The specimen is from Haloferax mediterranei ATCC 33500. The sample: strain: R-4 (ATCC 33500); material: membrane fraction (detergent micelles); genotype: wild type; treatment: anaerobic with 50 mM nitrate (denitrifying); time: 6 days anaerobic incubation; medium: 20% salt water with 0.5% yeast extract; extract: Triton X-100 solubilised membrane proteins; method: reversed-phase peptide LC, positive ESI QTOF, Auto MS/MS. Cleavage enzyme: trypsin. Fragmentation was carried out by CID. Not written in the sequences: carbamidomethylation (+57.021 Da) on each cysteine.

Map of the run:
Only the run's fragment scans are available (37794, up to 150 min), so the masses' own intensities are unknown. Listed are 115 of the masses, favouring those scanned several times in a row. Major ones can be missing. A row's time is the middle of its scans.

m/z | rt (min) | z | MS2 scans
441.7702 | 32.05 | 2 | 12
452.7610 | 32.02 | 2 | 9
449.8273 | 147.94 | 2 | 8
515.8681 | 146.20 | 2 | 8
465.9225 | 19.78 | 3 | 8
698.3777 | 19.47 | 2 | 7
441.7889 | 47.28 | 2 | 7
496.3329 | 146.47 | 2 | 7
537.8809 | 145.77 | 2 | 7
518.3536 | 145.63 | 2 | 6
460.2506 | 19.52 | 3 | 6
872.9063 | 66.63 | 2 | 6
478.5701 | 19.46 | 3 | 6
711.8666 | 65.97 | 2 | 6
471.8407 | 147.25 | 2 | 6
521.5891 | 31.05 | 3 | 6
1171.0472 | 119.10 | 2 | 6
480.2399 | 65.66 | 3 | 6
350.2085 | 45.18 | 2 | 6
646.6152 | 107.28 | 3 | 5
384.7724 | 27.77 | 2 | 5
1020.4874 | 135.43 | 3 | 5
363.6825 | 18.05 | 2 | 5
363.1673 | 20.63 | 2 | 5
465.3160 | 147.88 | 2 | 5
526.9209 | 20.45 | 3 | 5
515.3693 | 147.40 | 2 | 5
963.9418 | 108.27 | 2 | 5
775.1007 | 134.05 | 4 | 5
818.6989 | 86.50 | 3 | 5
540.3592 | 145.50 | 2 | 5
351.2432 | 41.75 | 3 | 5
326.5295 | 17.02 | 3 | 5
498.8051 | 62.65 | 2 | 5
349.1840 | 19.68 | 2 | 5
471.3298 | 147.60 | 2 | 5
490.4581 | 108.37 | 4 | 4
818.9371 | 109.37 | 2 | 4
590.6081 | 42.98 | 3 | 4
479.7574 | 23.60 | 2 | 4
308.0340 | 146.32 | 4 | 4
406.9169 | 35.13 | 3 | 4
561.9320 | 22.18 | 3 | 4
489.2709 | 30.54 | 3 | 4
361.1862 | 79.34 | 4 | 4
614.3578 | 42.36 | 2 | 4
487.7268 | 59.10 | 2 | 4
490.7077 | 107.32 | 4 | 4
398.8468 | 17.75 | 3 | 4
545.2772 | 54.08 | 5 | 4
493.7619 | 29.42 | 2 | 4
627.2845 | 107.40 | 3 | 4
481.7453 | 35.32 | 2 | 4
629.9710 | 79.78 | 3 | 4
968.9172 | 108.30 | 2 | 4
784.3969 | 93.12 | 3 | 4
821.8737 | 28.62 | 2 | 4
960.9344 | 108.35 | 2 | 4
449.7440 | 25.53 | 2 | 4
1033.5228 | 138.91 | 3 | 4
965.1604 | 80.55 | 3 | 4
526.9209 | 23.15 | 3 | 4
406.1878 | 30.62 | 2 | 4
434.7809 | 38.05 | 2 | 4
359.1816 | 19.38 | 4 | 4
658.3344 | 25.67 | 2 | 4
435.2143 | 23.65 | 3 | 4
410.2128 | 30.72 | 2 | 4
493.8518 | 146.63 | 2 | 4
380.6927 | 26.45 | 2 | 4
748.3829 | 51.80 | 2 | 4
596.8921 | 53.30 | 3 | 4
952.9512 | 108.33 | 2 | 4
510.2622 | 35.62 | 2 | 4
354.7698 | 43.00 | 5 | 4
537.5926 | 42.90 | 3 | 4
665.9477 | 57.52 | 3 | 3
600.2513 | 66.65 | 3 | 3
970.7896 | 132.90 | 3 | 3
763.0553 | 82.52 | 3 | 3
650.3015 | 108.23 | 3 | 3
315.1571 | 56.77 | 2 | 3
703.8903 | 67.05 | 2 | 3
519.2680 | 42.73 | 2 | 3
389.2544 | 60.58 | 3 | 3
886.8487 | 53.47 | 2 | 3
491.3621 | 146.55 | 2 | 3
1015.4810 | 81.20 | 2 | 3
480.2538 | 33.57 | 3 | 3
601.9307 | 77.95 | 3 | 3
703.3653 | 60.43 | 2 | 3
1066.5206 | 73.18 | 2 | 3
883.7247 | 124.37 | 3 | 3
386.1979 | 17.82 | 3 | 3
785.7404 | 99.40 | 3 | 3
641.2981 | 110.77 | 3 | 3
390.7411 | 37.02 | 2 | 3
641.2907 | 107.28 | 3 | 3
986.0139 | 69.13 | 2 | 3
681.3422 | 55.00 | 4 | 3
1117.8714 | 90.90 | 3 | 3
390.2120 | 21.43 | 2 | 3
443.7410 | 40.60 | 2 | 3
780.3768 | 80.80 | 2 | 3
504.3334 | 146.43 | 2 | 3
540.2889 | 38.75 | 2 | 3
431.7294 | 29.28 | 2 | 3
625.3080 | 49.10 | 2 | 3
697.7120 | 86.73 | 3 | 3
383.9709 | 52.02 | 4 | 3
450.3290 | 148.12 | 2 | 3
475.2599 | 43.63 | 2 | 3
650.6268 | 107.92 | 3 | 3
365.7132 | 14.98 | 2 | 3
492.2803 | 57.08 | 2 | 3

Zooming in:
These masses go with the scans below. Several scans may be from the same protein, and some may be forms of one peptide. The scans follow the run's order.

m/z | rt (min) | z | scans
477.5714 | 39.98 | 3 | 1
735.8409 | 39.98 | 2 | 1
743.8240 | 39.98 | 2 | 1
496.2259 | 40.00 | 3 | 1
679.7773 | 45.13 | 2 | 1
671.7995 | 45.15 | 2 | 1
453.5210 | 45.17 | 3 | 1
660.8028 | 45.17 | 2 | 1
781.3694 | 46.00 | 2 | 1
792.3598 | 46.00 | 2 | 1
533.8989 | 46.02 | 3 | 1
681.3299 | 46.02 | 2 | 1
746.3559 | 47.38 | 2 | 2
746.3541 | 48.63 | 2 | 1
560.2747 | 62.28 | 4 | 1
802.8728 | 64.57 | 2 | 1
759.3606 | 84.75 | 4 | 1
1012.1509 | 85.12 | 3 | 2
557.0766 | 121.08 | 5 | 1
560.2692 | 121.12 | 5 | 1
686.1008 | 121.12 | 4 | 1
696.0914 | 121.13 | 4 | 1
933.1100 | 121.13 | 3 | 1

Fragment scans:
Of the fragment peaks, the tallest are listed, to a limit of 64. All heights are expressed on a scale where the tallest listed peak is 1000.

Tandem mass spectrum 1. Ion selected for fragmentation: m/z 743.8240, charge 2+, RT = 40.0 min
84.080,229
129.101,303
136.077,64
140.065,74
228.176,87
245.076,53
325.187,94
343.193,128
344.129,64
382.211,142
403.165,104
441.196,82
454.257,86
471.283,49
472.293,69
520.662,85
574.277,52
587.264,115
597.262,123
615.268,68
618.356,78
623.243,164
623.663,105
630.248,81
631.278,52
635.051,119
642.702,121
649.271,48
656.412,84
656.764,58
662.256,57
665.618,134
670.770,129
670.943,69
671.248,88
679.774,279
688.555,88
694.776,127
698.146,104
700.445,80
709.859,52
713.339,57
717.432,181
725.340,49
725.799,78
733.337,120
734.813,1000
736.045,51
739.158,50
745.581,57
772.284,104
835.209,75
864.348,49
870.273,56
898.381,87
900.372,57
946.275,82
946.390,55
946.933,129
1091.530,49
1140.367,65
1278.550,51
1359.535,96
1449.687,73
Assigned peaks: y4 = 471.283; y5 = 618.356; y7 = 900.372; y10++ = 630.248; y11++ = 679.774; b3 = 343.193; b5 = 587.264; b11++ = 670.770; y1-H2O = 129.101; y4-NH3 = 454.257; y11-NH3++ = 671.248; b3-H2O = 325.187; b11-NH3++ = 662.256; precursor-H2O++ = 734.813; Imm-K-NH3 = 84.080
Likeliest peptide: KVDEDEDFPLNK with a calcium ion in place of two protons (+37.947 Da) (unlocalised) 90%
From: Uncharacterized protein (HFX_2807, I3R8C0)

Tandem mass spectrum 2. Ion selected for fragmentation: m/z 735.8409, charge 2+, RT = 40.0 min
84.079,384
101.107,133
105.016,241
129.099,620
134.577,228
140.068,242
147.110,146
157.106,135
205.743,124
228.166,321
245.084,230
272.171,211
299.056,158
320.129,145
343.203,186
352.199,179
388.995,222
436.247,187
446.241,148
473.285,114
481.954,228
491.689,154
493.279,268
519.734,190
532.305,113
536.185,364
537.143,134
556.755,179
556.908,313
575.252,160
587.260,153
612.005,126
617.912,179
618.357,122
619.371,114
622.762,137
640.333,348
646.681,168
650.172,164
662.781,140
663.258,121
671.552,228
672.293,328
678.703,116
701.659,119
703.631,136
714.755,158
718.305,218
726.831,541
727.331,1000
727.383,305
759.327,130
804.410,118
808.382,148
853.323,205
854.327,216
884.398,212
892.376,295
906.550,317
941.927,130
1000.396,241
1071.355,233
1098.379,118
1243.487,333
Against scan 1, this peptide measures about 15.97 Da lighter. Recurring here: scan 1's b5 and y5. Shifted by that mass, divided by the ion's charge: that scan's b11++ to 662.781, y7 to 884.398.
Assigned peaks: y1 = 147.110; y5 = 618.357; y7 = 884.398; y10 = 1243.487; b2 = 228.166; b3 = 343.203; b5 = 587.260; b7 = 853.323; b8 = 1000.396; b11++ = 662.781; b8-H2O++ = 491.689; a1 = 101.107; precursor-H2O++ = 726.831; precursor-NH3++ = 727.331; Imm-K-NH3 = 84.079; b7 isotope = 854.327
Likeliest peptide: KVDEDEDFPLNK with a sodium ion in place of a proton (+21.982 Da) (unlocalised) 90%
From: Uncharacterized protein (HFX_2807, I3R8C0)

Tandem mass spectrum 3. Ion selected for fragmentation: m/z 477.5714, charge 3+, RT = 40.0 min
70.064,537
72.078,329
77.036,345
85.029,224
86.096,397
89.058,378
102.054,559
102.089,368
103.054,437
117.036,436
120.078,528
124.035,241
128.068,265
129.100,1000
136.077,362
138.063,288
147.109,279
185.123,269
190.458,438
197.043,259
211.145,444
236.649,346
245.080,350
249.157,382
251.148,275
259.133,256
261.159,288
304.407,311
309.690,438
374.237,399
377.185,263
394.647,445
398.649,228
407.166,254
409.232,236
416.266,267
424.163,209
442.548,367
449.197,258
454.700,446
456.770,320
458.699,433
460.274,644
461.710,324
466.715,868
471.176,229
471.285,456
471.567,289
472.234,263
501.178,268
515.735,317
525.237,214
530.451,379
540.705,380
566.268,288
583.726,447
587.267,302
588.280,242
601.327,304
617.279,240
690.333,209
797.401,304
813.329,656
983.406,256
Assigned peaks: y2 = 261.159; y3 = 374.237; y4 = 471.285; y5++ = 309.690; b4 = 472.234; b5 = 587.267; b7 = 813.329; b7++ = 407.166; y5-NH3 = 601.327; b2-NH3 = 211.145; b7-NH3++ = 398.649; precursor-H2O+++ = 471.567; Imm-P = 70.064; Imm-V = 72.078; Imm-L/I = 86.096; Imm-E = 102.054; Imm-F = 120.078
Likeliest peptide: KVDEDE(-18.01)DFPLNK 45%; or KVDEDED(-18.01)FPLNK 40%
From: Uncharacterized protein (HFX_2807, I3R8C0)

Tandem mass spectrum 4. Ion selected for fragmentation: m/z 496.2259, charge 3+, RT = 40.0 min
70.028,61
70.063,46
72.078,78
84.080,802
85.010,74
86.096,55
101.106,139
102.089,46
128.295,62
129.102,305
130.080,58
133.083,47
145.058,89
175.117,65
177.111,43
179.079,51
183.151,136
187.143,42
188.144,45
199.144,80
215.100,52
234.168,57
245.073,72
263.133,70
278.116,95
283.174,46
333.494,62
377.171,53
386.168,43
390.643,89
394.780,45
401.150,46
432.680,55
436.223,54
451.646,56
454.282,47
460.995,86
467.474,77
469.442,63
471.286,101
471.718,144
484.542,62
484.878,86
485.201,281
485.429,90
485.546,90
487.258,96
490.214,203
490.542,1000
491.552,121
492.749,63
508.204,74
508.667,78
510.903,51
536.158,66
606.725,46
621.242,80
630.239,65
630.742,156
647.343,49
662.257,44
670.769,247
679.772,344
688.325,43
Assigned peaks: none made
Likeliest peptide: unknown

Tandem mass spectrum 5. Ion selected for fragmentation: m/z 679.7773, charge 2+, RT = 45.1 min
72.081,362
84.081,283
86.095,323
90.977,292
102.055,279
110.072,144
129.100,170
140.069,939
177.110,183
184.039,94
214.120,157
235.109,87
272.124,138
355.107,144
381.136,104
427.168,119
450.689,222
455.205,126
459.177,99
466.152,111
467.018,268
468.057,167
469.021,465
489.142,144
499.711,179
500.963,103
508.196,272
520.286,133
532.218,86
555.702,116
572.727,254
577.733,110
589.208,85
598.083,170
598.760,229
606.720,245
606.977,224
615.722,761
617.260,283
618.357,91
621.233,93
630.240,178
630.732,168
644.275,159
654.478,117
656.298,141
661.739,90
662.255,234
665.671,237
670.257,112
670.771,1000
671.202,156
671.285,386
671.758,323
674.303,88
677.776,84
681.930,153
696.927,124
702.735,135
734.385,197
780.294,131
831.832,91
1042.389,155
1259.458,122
Assigned peaks: none made
Likeliest peptide: unassigned

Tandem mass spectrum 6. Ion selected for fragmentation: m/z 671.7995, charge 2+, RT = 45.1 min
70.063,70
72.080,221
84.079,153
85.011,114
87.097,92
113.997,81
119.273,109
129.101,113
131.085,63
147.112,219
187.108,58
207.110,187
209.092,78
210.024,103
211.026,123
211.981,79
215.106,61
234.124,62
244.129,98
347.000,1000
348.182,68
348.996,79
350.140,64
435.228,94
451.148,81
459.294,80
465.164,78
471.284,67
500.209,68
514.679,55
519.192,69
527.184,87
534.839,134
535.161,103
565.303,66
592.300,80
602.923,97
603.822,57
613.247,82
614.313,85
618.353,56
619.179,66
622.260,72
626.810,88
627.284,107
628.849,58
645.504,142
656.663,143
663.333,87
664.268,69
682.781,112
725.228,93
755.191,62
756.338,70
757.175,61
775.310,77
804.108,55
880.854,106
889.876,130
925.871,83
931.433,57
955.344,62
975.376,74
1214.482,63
Assigned peaks: y1 = 147.112; y4 = 471.284; y5 = 618.353; y10++ = 622.260; b2 = 215.106; b6 = 725.228; y1-H2O = 129.101; y2-NH3 = 244.129; y10-H2O++ = 613.247; a2 = 187.108; Imm-P = 70.063; Imm-V = 72.080; Imm-K-NH3 = 84.079
Likeliest peptide: VDEDEDFPLNK and a sodium ion in place of a proton (+21.982 Da), position not fixed by the fragments 50%
From: Uncharacterized protein (HFX_2807, I3R8C0), if the peptide is right

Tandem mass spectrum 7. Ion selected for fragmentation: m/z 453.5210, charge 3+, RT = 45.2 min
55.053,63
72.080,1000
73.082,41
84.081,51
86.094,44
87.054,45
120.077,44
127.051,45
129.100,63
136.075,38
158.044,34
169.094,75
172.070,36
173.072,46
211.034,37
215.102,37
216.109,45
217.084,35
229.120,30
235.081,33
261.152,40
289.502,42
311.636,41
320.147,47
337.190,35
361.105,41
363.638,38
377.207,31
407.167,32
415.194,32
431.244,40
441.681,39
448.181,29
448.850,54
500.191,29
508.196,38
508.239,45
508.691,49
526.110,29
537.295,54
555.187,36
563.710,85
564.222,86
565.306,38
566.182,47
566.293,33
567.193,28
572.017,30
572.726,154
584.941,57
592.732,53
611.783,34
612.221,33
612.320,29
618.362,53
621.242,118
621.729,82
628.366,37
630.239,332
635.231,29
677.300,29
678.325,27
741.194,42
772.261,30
Compared with scan 1, the neutral mass is about 128.09 Da lighter. The peaks in common include scan 1's y5 and y10++. Moved by the same mass: that scan's b3 to 215.102 (b2 here).
Assigned peaks: y2 = 261.152; y5 = 618.362; y8++ = 508.196; y9++ = 572.726; y10++ = 630.239; b2 = 215.102; b6 = 741.194; y1-H2O = 129.100; y7-H2O++ = 441.681; y9-NH3++ = 564.222; y10-H2O++ = 621.242; y10-NH3++ = 621.729; Imm-V = 72.080; Imm-K-NH3 = 84.081; Imm-L/I = 86.094; Imm-N = 87.054; Imm-V isotope = 73.082
Likeliest peptide: VDEDEDFPLNK with a calcium ion in place of two protons (+37.947 Da) (unlocalised) 85%
From: Uncharacterized protein (HFX_2807, I3R8C0)

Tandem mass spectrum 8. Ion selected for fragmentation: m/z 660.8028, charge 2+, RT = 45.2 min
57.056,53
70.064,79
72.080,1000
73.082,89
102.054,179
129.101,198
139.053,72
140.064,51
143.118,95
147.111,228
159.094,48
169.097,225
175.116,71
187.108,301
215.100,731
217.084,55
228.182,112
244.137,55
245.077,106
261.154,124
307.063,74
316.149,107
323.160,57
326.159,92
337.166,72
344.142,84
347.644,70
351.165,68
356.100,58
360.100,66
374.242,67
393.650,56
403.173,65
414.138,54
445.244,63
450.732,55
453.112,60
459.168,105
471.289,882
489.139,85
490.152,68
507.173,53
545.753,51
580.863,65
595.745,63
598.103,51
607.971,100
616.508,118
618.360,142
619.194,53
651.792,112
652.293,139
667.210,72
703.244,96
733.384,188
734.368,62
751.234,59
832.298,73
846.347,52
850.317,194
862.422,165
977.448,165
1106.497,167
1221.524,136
Relative to scan 7, the neutral mass is about 37.95 Da lighter. Recurring here: scan 7's b2, y2 and y5. Shifted by that mass: scan 7's b6 to 703.244.
Assigned peaks: y1 = 147.111; y2 = 261.154; y3 = 374.242; y4 = 471.289; y5 = 618.360; y6 = 733.384; y7 = 862.422; y8 = 977.448; y9 = 1106.497; y10 = 1221.524; b2 = 215.100; b3 = 344.142; b4 = 459.168; b6 = 703.244; b7 = 850.317; y1-H2O = 129.101; b7-H2O = 832.298; a2 = 187.108; a3 = 316.149; precursor-H2O++ = 651.792; precursor-NH3++ = 652.293; int. DE = 245.077; int. DED = 360.100; int. DEDE = 489.139; Imm-P = 70.064; Imm-V = 72.080; Imm-E = 102.054
Likeliest peptide: VDEDEDFPLNK 99%
From: Uncharacterized protein (HFX_2807, I3R8C0)

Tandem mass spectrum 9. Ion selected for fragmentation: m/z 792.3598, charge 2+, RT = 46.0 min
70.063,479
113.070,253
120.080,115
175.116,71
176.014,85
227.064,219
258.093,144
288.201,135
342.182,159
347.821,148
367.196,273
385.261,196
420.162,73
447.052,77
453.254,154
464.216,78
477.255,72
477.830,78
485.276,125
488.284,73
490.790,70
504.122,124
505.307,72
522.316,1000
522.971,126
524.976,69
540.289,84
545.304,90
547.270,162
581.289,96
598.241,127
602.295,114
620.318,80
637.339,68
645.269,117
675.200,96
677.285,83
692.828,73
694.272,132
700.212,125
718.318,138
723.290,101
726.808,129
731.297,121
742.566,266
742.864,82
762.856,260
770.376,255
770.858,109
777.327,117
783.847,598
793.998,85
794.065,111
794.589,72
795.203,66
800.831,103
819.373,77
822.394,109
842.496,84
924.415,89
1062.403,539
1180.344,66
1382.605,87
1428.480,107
Assigned peaks: y1 = 175.116; y2 = 288.201; y3 = 385.261; y4 = 522.316; y5 = 637.339; b5 = 598.241; b9 = 1062.403; y5-NH3 = 620.318; precursor-NH3++ = 783.847; Imm-P = 70.063; Imm-F = 120.080
Likeliest peptide: AEFVEEYGDHPIR, carrying a sodium ion in place of a proton (+21.982 Da) at an undetermined site 90%
From: Uncharacterized protein (HFX_2807, I3R8C0)

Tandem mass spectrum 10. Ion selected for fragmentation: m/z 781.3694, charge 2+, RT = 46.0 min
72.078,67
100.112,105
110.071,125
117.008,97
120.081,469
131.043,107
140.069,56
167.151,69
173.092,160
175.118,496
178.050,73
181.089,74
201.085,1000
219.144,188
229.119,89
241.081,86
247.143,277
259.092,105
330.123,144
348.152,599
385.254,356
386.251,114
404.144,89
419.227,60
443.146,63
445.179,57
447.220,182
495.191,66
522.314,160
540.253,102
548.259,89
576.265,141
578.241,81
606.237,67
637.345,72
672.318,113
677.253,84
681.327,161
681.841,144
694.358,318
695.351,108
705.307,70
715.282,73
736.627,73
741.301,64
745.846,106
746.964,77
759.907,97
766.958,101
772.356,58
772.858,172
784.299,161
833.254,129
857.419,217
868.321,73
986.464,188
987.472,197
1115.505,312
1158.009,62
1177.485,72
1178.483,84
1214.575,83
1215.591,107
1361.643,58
Compared with scan 9, the neutral mass is about 21.98 Da lighter. Shared peaks include that scan's y1, y3, y4 and y5. Shifted by that mass: that scan's b5 to 576.265.
Assigned peaks: y1 = 175.118; y3 = 385.254; y4 = 522.314; y5 = 637.345; y6 = 694.358; y7 = 857.419; y8 = 986.464; y9 = 1115.505; y10 = 1214.575; y11 = 1361.643; y11++ = 681.327; y12++ = 745.846; b2 = 201.085; b3 = 348.152; b4 = 447.220; b5 = 576.265; b6 = 705.307; b10 = 1177.485; y11-H2O++ = 672.318; a2 = 173.092; a4 = 419.227; precursor-H2O++ = 772.356; precursor-NH3++ = 772.858; int. VE = 229.119; int. EE-H2O = 241.081; int. FV = 247.143; int. EE = 259.092; Imm-H = 110.071; Imm-F = 120.081; y8 isotope = 987.472; b10 isotope = 1178.483
Likeliest peptide: AEFVEEYGDHPIR 99%
From: Uncharacterized protein (HFX_2807, I3R8C0)

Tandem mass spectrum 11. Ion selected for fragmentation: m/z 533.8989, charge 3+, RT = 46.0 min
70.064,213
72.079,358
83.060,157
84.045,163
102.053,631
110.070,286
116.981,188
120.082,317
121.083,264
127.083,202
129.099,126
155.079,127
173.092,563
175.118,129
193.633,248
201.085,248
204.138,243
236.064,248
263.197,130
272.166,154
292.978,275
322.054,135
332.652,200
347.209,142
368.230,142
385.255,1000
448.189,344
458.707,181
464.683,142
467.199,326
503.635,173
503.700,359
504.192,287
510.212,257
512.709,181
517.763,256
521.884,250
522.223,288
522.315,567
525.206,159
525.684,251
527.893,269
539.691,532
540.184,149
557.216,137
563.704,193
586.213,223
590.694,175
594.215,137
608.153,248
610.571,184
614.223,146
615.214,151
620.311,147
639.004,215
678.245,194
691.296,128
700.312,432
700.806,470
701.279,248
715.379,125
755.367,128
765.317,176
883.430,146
Relative to scan 10, this peptide measures about 37.95 Da heavier. Recurring here: scan 10's b2, y1, y3 and y4.
Assigned peaks: y1 = 175.118; y3 = 385.255; y4 = 522.315; y7++ = 448.189; y8++ = 512.709; y11+++ = 467.199; y12+++ = 510.212; b2 = 201.085; y3-NH3 = 368.230; y8-H2O++ = 503.700; y8-NH3++ = 504.192; y11-H2O++ = 691.296; a2 = 173.092; precursor-H2O+++ = 527.893; Imm-P = 70.064; Imm-V = 72.079; Imm-E-H2O = 84.045; Imm-E = 102.053; Imm-H = 110.070; Imm-F = 120.082
Likeliest peptide: AEFVEEYGDHPIR and a calcium ion in place of two protons (+37.947 Da), position not fixed by the fragments 90%
From: Uncharacterized protein (HFX_2807, I3R8C0)

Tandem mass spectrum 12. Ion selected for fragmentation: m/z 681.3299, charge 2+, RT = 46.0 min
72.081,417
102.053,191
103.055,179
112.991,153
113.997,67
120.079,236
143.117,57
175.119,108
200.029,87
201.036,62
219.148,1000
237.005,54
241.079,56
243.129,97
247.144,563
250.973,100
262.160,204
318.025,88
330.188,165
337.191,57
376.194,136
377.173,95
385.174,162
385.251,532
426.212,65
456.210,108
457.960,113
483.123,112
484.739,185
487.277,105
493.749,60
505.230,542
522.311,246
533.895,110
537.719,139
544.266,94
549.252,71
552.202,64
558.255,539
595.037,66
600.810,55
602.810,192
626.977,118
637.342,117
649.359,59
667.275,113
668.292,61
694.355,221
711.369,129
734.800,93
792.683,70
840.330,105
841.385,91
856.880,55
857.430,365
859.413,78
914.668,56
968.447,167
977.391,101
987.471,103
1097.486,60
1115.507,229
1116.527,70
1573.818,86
Relative to scan 10, the neutral mass is about 200.08 Da lighter. Recurring here: that scan's y1, y3, y4, y5, y6, y7 and y9. Moved by the same mass: scan 10's b4 to 247.144 (b2 here), b6 to 505.230 (b4 here), b10 to 977.391 (b8 here).
Assigned peaks: y1 = 175.119; y3 = 385.251; y4 = 522.311; y5 = 637.342; y6 = 694.355; y7 = 857.430; y9 = 1115.507; y9++ = 558.255; b2 = 247.144; b4 = 505.230; b5 = 668.292; b7 = 840.330; b8 = 977.391; b9++ = 537.719; y8-H2O = 968.447; y8-H2O++ = 484.739; y9-H2O = 1097.486; y9-H2O++ = 549.252; a2 = 219.148; Imm-V = 72.081; Imm-E = 102.053; Imm-F = 120.079
Likeliest peptide: FVEEYGDHPIR 99%
From: Uncharacterized protein (HFX_2807, I3R8C0)

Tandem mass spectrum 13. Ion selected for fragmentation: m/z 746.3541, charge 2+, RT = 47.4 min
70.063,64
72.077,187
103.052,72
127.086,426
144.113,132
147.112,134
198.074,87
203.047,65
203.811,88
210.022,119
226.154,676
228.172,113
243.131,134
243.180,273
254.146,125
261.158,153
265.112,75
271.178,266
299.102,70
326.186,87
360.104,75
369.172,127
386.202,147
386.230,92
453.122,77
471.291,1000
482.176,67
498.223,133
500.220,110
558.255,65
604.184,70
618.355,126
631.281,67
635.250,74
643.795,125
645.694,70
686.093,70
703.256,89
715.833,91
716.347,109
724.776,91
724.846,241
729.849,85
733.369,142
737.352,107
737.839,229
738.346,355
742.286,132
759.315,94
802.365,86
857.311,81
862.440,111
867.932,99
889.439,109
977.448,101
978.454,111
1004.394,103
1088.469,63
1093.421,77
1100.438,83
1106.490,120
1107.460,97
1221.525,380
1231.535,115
Assigned peaks: y1 = 147.112; y2 = 261.158; y4 = 471.291; y5 = 618.355; y7 = 862.440; y8 = 977.448; y9 = 1106.490; y10 = 1221.525; b2 = 271.178; b3 = 386.202; b6 = 759.315; b10 = 1231.535; y6-NH3 = 716.347; y9-H2O = 1088.469; b2-NH3 = 254.146; b3-NH3 = 369.172; b4-NH3 = 498.223; b6-NH3 = 742.286; b7-NH3 = 857.311; b8-NH3 = 1004.394; b9-H2O = 1100.438; a1 = 144.113; a2 = 243.180; precursor-H2O++ = 737.352; precursor-NH3++ = 737.839; int. DED = 360.104; Imm-P = 70.063; precursor-NH3++ isotope = 738.346; y8 isotope = 978.454
Likeliest peptide: K(+43.01)VDEDEDFPLNK 45%; or (+43.01)-KVDEDEDFPLNK 40%
From: Uncharacterized protein (HFX_2807, I3R8C0)

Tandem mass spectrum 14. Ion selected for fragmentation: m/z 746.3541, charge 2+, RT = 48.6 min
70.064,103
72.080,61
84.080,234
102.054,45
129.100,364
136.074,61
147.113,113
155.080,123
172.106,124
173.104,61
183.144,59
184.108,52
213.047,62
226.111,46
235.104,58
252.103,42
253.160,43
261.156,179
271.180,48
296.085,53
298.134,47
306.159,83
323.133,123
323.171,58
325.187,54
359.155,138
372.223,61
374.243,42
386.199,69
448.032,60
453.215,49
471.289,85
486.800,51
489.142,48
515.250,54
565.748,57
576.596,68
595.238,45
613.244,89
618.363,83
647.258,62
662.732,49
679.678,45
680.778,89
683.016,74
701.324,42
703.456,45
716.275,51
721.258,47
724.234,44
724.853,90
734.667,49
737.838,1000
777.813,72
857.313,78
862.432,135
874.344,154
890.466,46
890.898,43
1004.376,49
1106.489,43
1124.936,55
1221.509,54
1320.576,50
Relative to scan 2, the neutral mass is about 21.03 Da heavier. Recurring here: scan 2's y1 and y5. Shifted by that mass: that scan's b7 to 874.344.
Assigned peaks: y1 = 147.113; y2 = 261.156; y3 = 374.243; y4 = 471.289; y5 = 618.363; y7 = 862.432; y9 = 1106.489; y10 = 1221.509; y11 = 1320.576; b1 = 172.106; b2 = 271.180; b3 = 386.199; b4 = 515.250; b7 = 874.344; b5-NH3 = 613.244; b7-NH3 = 857.313; b8-NH3 = 1004.376; precursor-NH3++ = 737.838; int. PLN = 325.187; Imm-P = 70.064; Imm-V = 72.080; Imm-K-NH3 = 84.080; Imm-E = 102.054
Likeliest peptide: (+43.01)-KVDEDEDFPLNK 85%
From: Uncharacterized protein (HFX_2807, I3R8C0)

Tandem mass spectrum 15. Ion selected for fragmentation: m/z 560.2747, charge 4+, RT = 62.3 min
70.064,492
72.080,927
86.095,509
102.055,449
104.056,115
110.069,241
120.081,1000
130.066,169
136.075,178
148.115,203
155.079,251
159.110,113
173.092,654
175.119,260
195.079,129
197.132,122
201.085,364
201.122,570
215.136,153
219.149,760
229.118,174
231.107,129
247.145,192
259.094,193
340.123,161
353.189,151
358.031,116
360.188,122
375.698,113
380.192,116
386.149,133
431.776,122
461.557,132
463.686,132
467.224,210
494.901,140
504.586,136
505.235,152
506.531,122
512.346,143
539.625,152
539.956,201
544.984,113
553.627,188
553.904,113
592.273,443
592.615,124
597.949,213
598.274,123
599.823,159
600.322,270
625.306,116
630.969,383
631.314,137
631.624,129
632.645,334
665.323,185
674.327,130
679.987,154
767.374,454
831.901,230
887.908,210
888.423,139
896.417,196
Relative to scan 11, the neutral mass is about 638.39 Da heavier. The peaks in common include scan 11's b2 and y1. Shifted by that mass, divided by the ion's charge: that scan's y7++ to 767.374 (y12++ here), y8++ to 831.901 (y13++ here), y11+++ to 679.987 (y16+++ here).
Assigned peaks: y1 = 175.119; y3 = 467.224; y9++ = 599.823; y12++ = 767.374; y13++ = 831.901; y14++ = 896.417; y14+++ = 597.949; y15+++ = 630.969; y16+++ = 679.987; b2 = 201.085; y14-NH3++ = 887.908; a2 = 173.092; int. VE-CO = 201.122; int. FV-CO = 219.149; int. VE = 229.118; int. FV = 247.145; int. EE = 259.094; Imm-P = 70.064; Imm-V = 72.080; Imm-L/I = 86.095; Imm-E = 102.055; Imm-H = 110.069; Imm-F = 120.081; Imm-Y = 136.075
Likeliest peptide: AEFVEEYGDHPIRLDYER 85%
From: Uncharacterized protein (HFX_2807, I3R8C0)

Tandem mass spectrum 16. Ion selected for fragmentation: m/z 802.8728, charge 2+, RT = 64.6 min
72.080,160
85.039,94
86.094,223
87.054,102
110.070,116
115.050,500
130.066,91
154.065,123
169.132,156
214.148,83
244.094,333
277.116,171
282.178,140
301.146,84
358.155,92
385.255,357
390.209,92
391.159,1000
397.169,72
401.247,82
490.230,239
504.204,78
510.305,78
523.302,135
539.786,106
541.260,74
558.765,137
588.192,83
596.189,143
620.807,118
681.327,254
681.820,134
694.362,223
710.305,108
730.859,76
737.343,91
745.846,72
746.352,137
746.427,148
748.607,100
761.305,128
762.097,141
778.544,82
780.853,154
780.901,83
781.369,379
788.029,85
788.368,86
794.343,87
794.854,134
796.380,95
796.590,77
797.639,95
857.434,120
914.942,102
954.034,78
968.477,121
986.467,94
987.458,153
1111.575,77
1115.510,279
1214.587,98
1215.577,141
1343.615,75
Against scan 10, the neutral mass is about 43.01 Da heavier. Shared peaks include scan 10's y3, y6, y7, y8, y9, y10, y11++ and y12++. Moved by the same mass: scan 10's b2 to 244.094, b3 to 391.159, b4 to 490.230.
Assigned peaks: y3 = 385.255; y6 = 694.362; y7 = 857.434; y8 = 986.467; y9 = 1115.510; y10 = 1214.587; y11++ = 681.327; y12++ = 745.846; b1 = 115.050; b2 = 244.094; b3 = 391.159; b4 = 490.230; y11-H2O = 1343.615; y12-NH3++ = 737.343; a1 = 87.054; int. EF = 277.116; Imm-V = 72.080; Imm-L/I = 86.094; Imm-H = 110.070
Likeliest peptide: (+43.01)-AEFVEEYGDHPIR 85%
From: Uncharacterized protein (HFX_2807, I3R8C0)

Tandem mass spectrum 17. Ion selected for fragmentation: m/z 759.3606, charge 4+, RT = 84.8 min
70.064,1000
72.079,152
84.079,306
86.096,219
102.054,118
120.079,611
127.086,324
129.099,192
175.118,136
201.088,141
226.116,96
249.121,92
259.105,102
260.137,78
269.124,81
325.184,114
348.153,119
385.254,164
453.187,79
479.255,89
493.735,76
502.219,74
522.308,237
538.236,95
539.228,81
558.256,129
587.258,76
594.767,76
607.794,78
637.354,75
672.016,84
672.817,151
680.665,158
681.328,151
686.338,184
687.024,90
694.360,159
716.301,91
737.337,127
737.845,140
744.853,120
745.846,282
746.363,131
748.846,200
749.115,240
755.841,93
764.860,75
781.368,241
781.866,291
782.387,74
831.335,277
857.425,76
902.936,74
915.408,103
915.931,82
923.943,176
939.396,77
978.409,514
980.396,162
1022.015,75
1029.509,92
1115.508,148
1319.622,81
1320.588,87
Compared with scan 16, this peptide measures about 1429.68 Da heavier. Shared peaks include scan 16's y3, y6, y7, y9, y11++ and y12++.
Assigned peaks: y1 = 175.118; y3 = 385.254; y4 = 522.308; y5 = 637.354; y6 = 694.360; y7 = 857.425; y8++ = 493.735; y9 = 1115.508; y9++ = 558.256; y10++ = 607.794; y11++ = 681.328; y12++ = 745.846; y13++ = 781.368; y15++ = 923.943; y17+++ = 686.338; b5 = 587.258; b6 = 716.301; b7 = 831.335; b8 = 978.409; b9++ = 538.236; b10++ = 594.767; b12++ = 737.337; y11-NH3++ = 672.817; y15-NH3++ = 915.408; b3-H2O = 325.184; int. AE = 201.088; int. AEF = 348.153; Imm-P = 70.064; Imm-V = 72.079; Imm-K-NH3 = 84.079; Imm-L/I = 86.096; Imm-E = 102.054; Imm-F = 120.079; b12++ isotope = 737.845; y13++ isotope = 781.866
Likeliest peptide: KVDEDEDFPLNK(+43.01)AEFVEEYGDHPIR 90%
From: Uncharacterized protein (HFX_2807, I3R8C0)

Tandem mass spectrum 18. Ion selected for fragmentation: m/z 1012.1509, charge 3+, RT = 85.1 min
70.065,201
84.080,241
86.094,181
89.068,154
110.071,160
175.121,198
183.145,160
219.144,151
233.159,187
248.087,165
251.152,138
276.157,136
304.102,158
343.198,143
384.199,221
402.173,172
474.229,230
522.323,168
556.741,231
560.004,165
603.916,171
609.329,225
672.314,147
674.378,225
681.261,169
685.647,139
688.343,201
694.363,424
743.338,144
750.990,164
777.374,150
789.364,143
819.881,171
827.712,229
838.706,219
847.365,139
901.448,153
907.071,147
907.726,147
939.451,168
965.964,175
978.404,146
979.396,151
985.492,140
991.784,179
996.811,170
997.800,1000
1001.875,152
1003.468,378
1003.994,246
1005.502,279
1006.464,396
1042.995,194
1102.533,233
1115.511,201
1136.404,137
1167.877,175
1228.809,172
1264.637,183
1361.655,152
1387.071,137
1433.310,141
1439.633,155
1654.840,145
Assigned peaks: y1 = 175.121; y4 = 522.323; y6 = 694.363; y9 = 1115.511; y11 = 1361.655; y18++ = 1102.533; b3 = 343.198; b8 = 978.404; y11-H2O++ = 672.314; precursor-NH3+++ = 1006.464; Imm-P = 70.065; Imm-K-NH3 = 84.080; Imm-L/I = 86.094; Imm-H = 110.071
Likeliest peptide: KVDEDEDFPLNK(+43.01)AEFVEEYGDHPIR 35%
From: Uncharacterized protein (HFX_2807, I3R8C0), if the peptide is right

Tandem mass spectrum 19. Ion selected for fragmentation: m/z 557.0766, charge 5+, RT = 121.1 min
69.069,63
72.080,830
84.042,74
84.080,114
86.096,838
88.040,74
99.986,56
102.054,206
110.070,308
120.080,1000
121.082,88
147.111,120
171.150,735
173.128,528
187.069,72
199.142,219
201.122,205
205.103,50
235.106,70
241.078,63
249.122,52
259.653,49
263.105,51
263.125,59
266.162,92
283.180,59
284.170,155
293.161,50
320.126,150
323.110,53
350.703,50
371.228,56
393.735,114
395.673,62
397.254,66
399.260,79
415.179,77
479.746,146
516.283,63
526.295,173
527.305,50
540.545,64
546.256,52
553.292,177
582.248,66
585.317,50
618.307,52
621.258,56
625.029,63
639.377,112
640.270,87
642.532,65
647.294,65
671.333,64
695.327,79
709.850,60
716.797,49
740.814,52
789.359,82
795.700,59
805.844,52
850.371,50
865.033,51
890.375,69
Assigned peaks: y1 = 147.111; y2 = 284.170; y3 = 397.254; y4 = 526.295; y5 = 639.377; y6++ = 393.735; y8++ = 479.746; y9++ = 553.292; y17+++ = 695.327; b2 = 199.142; b4 = 399.260; b6 = 585.317; b13++ = 709.850; a2 = 171.150; int. SL-CO = 173.128; int. AD = 187.069; int. SL = 201.122; int. VSLA = 371.228; int. VEGE = 415.179; Imm-V = 72.080; Imm-K-NH3 = 84.080; Imm-L/I = 86.096; Imm-D = 88.040; Imm-E = 102.054; Imm-H = 110.070; Imm-F = 120.080
Likeliest peptide: VVSLADIFEHVEGEEFGDFIELHK with a sodium ion in place of a proton (+21.982 Da) (unlocalised) 90%
From: Uncharacterized protein (HFX_2807, I3R8C0)

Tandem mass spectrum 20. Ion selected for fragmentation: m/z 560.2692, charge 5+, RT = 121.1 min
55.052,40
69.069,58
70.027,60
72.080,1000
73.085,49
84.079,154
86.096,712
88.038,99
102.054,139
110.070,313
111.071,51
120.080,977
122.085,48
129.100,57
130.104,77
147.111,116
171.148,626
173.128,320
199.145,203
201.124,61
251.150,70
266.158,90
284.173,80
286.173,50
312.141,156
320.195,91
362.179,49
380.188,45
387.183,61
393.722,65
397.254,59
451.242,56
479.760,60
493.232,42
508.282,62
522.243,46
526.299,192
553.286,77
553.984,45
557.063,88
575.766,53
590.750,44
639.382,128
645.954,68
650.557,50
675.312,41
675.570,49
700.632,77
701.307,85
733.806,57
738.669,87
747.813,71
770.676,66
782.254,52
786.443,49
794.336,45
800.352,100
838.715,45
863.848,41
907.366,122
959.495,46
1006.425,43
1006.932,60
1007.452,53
Compared with scan 19, this peptide measures about 15.96 Da heavier. The peaks in common include that scan's b2, y1, y2, y3, y4, y5 and y9++. Moved by the same mass, divided by the ion's charge: scan 19's y17+++ to 700.632.
Assigned peaks: y1 = 147.111; y2 = 284.173; y3 = 397.254; y4 = 526.299; y5 = 639.382; y5++ = 320.195; y6 = 786.443; y6++ = 393.722; y7++ = 451.242; y8++ = 479.760; y9++ = 553.286; y11++ = 701.307; y13++ = 794.336; y17+++ = 700.632; y20+++ = 800.352; b2 = 199.145; b3 = 286.173; b18++ = 1006.425; y2-H2O = 266.158; y4-H2O = 508.282; a2 = 171.148; int. SL-CO = 173.128; int. SL = 201.124; int. LH = 251.150; int. SLAD = 387.183; Imm-V = 72.080; Imm-K-NH3 = 84.079; Imm-L/I = 86.096; Imm-D = 88.038; Imm-E = 102.054; Imm-H = 110.070; Imm-F = 120.080; b18++ isotope = 1006.932
Likeliest peptide: VVSLADIFEHVEGEEFGDFIELHK + a potassium ion in place of a proton (+37.956 Da) (site open) 90%
From: Uncharacterized protein (HFX_2807, I3R8C0)

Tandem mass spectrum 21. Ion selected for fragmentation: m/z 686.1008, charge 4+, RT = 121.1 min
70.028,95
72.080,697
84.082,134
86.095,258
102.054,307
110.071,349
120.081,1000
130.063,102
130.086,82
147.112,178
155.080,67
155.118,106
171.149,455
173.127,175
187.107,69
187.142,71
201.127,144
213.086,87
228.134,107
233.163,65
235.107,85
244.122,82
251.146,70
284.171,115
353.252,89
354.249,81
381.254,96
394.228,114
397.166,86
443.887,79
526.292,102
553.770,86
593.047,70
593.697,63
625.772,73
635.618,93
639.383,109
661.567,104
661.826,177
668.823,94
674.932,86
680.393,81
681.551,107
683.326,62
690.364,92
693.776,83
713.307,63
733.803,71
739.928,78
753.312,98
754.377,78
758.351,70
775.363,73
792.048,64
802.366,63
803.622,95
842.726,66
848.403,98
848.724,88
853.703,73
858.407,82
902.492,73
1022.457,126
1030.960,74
Assigned peaks: none made
Likeliest peptide: unassigned

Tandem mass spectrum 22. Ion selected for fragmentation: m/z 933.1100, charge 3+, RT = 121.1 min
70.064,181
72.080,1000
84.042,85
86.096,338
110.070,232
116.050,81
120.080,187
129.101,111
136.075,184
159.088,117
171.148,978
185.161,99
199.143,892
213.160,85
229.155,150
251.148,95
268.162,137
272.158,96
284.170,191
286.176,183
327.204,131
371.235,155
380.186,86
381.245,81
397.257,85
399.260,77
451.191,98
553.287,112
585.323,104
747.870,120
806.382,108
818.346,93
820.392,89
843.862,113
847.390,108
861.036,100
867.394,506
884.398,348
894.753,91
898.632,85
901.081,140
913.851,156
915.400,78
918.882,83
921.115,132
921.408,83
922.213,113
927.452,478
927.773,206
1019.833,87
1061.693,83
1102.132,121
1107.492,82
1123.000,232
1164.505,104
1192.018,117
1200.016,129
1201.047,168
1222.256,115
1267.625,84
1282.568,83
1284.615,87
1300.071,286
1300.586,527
Assigned peaks: y2 = 284.170; y3 = 397.257; y9++ = 553.287; y14++ = 843.862; y19++ = 1164.505; y20++ = 1200.016; y22++ = 1300.071; b2 = 199.143; b3 = 286.176; b4 = 399.260; b6 = 585.323; b21++ = 1201.047; y1-H2O = 129.101; b3-H2O = 268.162; b4-H2O = 381.245; b21-H2O++ = 1192.018; a2 = 171.148; int. LH = 251.148; int. SLA = 272.158; Imm-V = 72.080; Imm-L/I = 86.096; Imm-H = 110.070; Imm-F = 120.080
Likeliest peptide: VVSLADIFEHVEGEEFGDFIELHK, carrying a calcium ion in place of two protons (+37.947 Da) at an undetermined site 40%
From: Uncharacterized protein (HFX_2807, I3R8C0), if the peptide is right

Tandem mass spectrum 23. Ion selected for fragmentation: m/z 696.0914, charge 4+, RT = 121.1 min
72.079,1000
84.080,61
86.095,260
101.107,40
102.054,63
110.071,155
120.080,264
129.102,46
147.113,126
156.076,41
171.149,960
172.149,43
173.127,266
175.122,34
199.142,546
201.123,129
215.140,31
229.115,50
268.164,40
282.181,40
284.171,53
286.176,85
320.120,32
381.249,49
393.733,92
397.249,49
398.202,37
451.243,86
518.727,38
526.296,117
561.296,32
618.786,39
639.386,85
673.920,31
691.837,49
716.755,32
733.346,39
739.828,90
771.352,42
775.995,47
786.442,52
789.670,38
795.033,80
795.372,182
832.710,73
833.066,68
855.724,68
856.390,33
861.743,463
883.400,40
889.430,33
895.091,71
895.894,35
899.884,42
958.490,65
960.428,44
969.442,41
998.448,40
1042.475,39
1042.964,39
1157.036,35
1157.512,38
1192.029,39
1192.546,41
The same neutral mass as scan 19, in a different charge state and at about the same time. Recurring here: scan 19's b2, y1, y2, y3, y4, y5 and y6++.
Assigned peaks: y1 = 147.113; y2 = 284.171; y3 = 397.249; y4 = 526.296; y5 = 639.386; y6 = 786.442; y6++ = 393.733; y7++ = 451.243; y8 = 958.490; y17++ = 1042.475; y19+++ = 771.352; y20++ = 1192.029; y20+++ = 795.033; y22+++ = 861.743; b2 = 199.142; b3 = 286.176; b18++ = 998.448; y1-H2O = 129.102; y16-NH3++ = 960.428; b3-H2O = 268.164; b4-H2O = 381.249; a2 = 171.149; precursor-NH3++++ = 691.837; int. SL-CO = 173.127; int. SL = 201.123; Imm-V = 72.079; Imm-K-NH3 = 84.080; Imm-L/I = 86.095; Imm-K = 101.107; Imm-E = 102.054; Imm-H = 110.071; Imm-F = 120.080; y20+++ isotope = 795.372
Likeliest peptide: VVSLADIFEHVEGEEFGDFIELHK, carrying a sodium ion in place of a proton (+21.982 Da) at an undetermined site 90%
From: Uncharacterized protein (HFX_2807, I3R8C0)

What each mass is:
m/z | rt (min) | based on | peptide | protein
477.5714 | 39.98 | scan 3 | KVDEDE(-18.01)DFPLNK (site uncertain) | Uncharacterized protein (I3R8C0)
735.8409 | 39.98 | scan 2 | KVDEDEDFPLNK + a sodium ion in place of a proton (+21.982 Da) (site open) | Uncharacterized protein (I3R8C0)
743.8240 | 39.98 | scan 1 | KVDEDEDFPLNK and a calcium ion in place of two protons (+37.947 Da), position not fixed by the fragments | Uncharacterized protein (I3R8C0)
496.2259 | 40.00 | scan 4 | unknown | -
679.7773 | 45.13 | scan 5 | unknown | -
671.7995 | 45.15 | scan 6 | VDEDEDFPLNK, carrying a sodium ion in place of a proton (+21.982 Da) at an undetermined site (only a guess) | Uncharacterized protein (I3R8C0), if the peptide is right
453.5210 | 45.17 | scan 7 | VDEDEDFPLNK + a calcium ion in place of two protons (+37.947 Da) (site open) | Uncharacterized protein (I3R8C0)
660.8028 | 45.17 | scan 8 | VDEDEDFPLNK | Uncharacterized protein (I3R8C0)
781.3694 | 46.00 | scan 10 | AEFVEEYGDHPIR | Uncharacterized protein (I3R8C0)
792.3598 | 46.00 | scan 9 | AEFVEEYGDHPIR with a sodium ion in place of a proton (+21.982 Da) (unlocalised) | Uncharacterized protein (I3R8C0)
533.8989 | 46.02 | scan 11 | AEFVEEYGDHPIR plus a calcium ion in place of two protons (+37.947 Da), site not determined | Uncharacterized protein (I3R8C0)
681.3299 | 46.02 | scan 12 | FVEEYGDHPIR | Uncharacterized protein (I3R8C0)
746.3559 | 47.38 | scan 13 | K(+43.01)VDEDEDFPLNK (site uncertain) | Uncharacterized protein (I3R8C0)
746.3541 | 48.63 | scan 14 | (+43.01)-KVDEDEDFPLNK | Uncharacterized protein (I3R8C0)
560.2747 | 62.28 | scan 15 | AEFVEEYGDHPIRLDYER | Uncharacterized protein (I3R8C0)
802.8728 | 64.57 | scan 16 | (+43.01)-AEFVEEYGDHPIR | Uncharacterized protein (I3R8C0)
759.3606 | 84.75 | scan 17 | KVDEDEDFPLNK(+43.01)AEFVEEYGDHPIR | Uncharacterized protein (I3R8C0)
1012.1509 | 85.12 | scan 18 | KVDEDEDFPLNK(+43.01)AEFVEEYGDHPIR (only a guess) | Uncharacterized protein (I3R8C0), if the peptide is right
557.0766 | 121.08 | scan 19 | VVSLADIFEHVEGEEFGDFIELHK plus a sodium ion in place of a proton (+21.982 Da), site not determined | Uncharacterized protein (I3R8C0)
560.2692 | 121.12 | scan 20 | VVSLADIFEHVEGEEFGDFIELHK with a potassium ion in place of a proton (+37.956 Da); the site is not settled | Uncharacterized protein (I3R8C0)
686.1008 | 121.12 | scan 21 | unknown | -
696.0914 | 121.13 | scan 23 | VVSLADIFEHVEGEEFGDFIELHK plus a sodium ion in place of a proton (+21.982 Da), site not determined | Uncharacterized protein (I3R8C0)
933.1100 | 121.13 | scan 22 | VVSLADIFEHVEGEEFGDFIELHK, carrying a calcium ion in place of two protons (+37.947 Da) at an undetermined site (only a guess) | Uncharacterized protein (I3R8C0), if the peptide is right

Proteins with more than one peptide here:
- Scans 1, 2, 3, 7, 8, 9, 10, 11, 12, 13, 14, 15, 16, 17, 19, 20 and 23: 7 peptides of Uncharacterized protein (HFX_2807, I3R8C0). These scans cover residues 27-80 of its 106 residues. Scans 6, 18 and 22 may belong here too.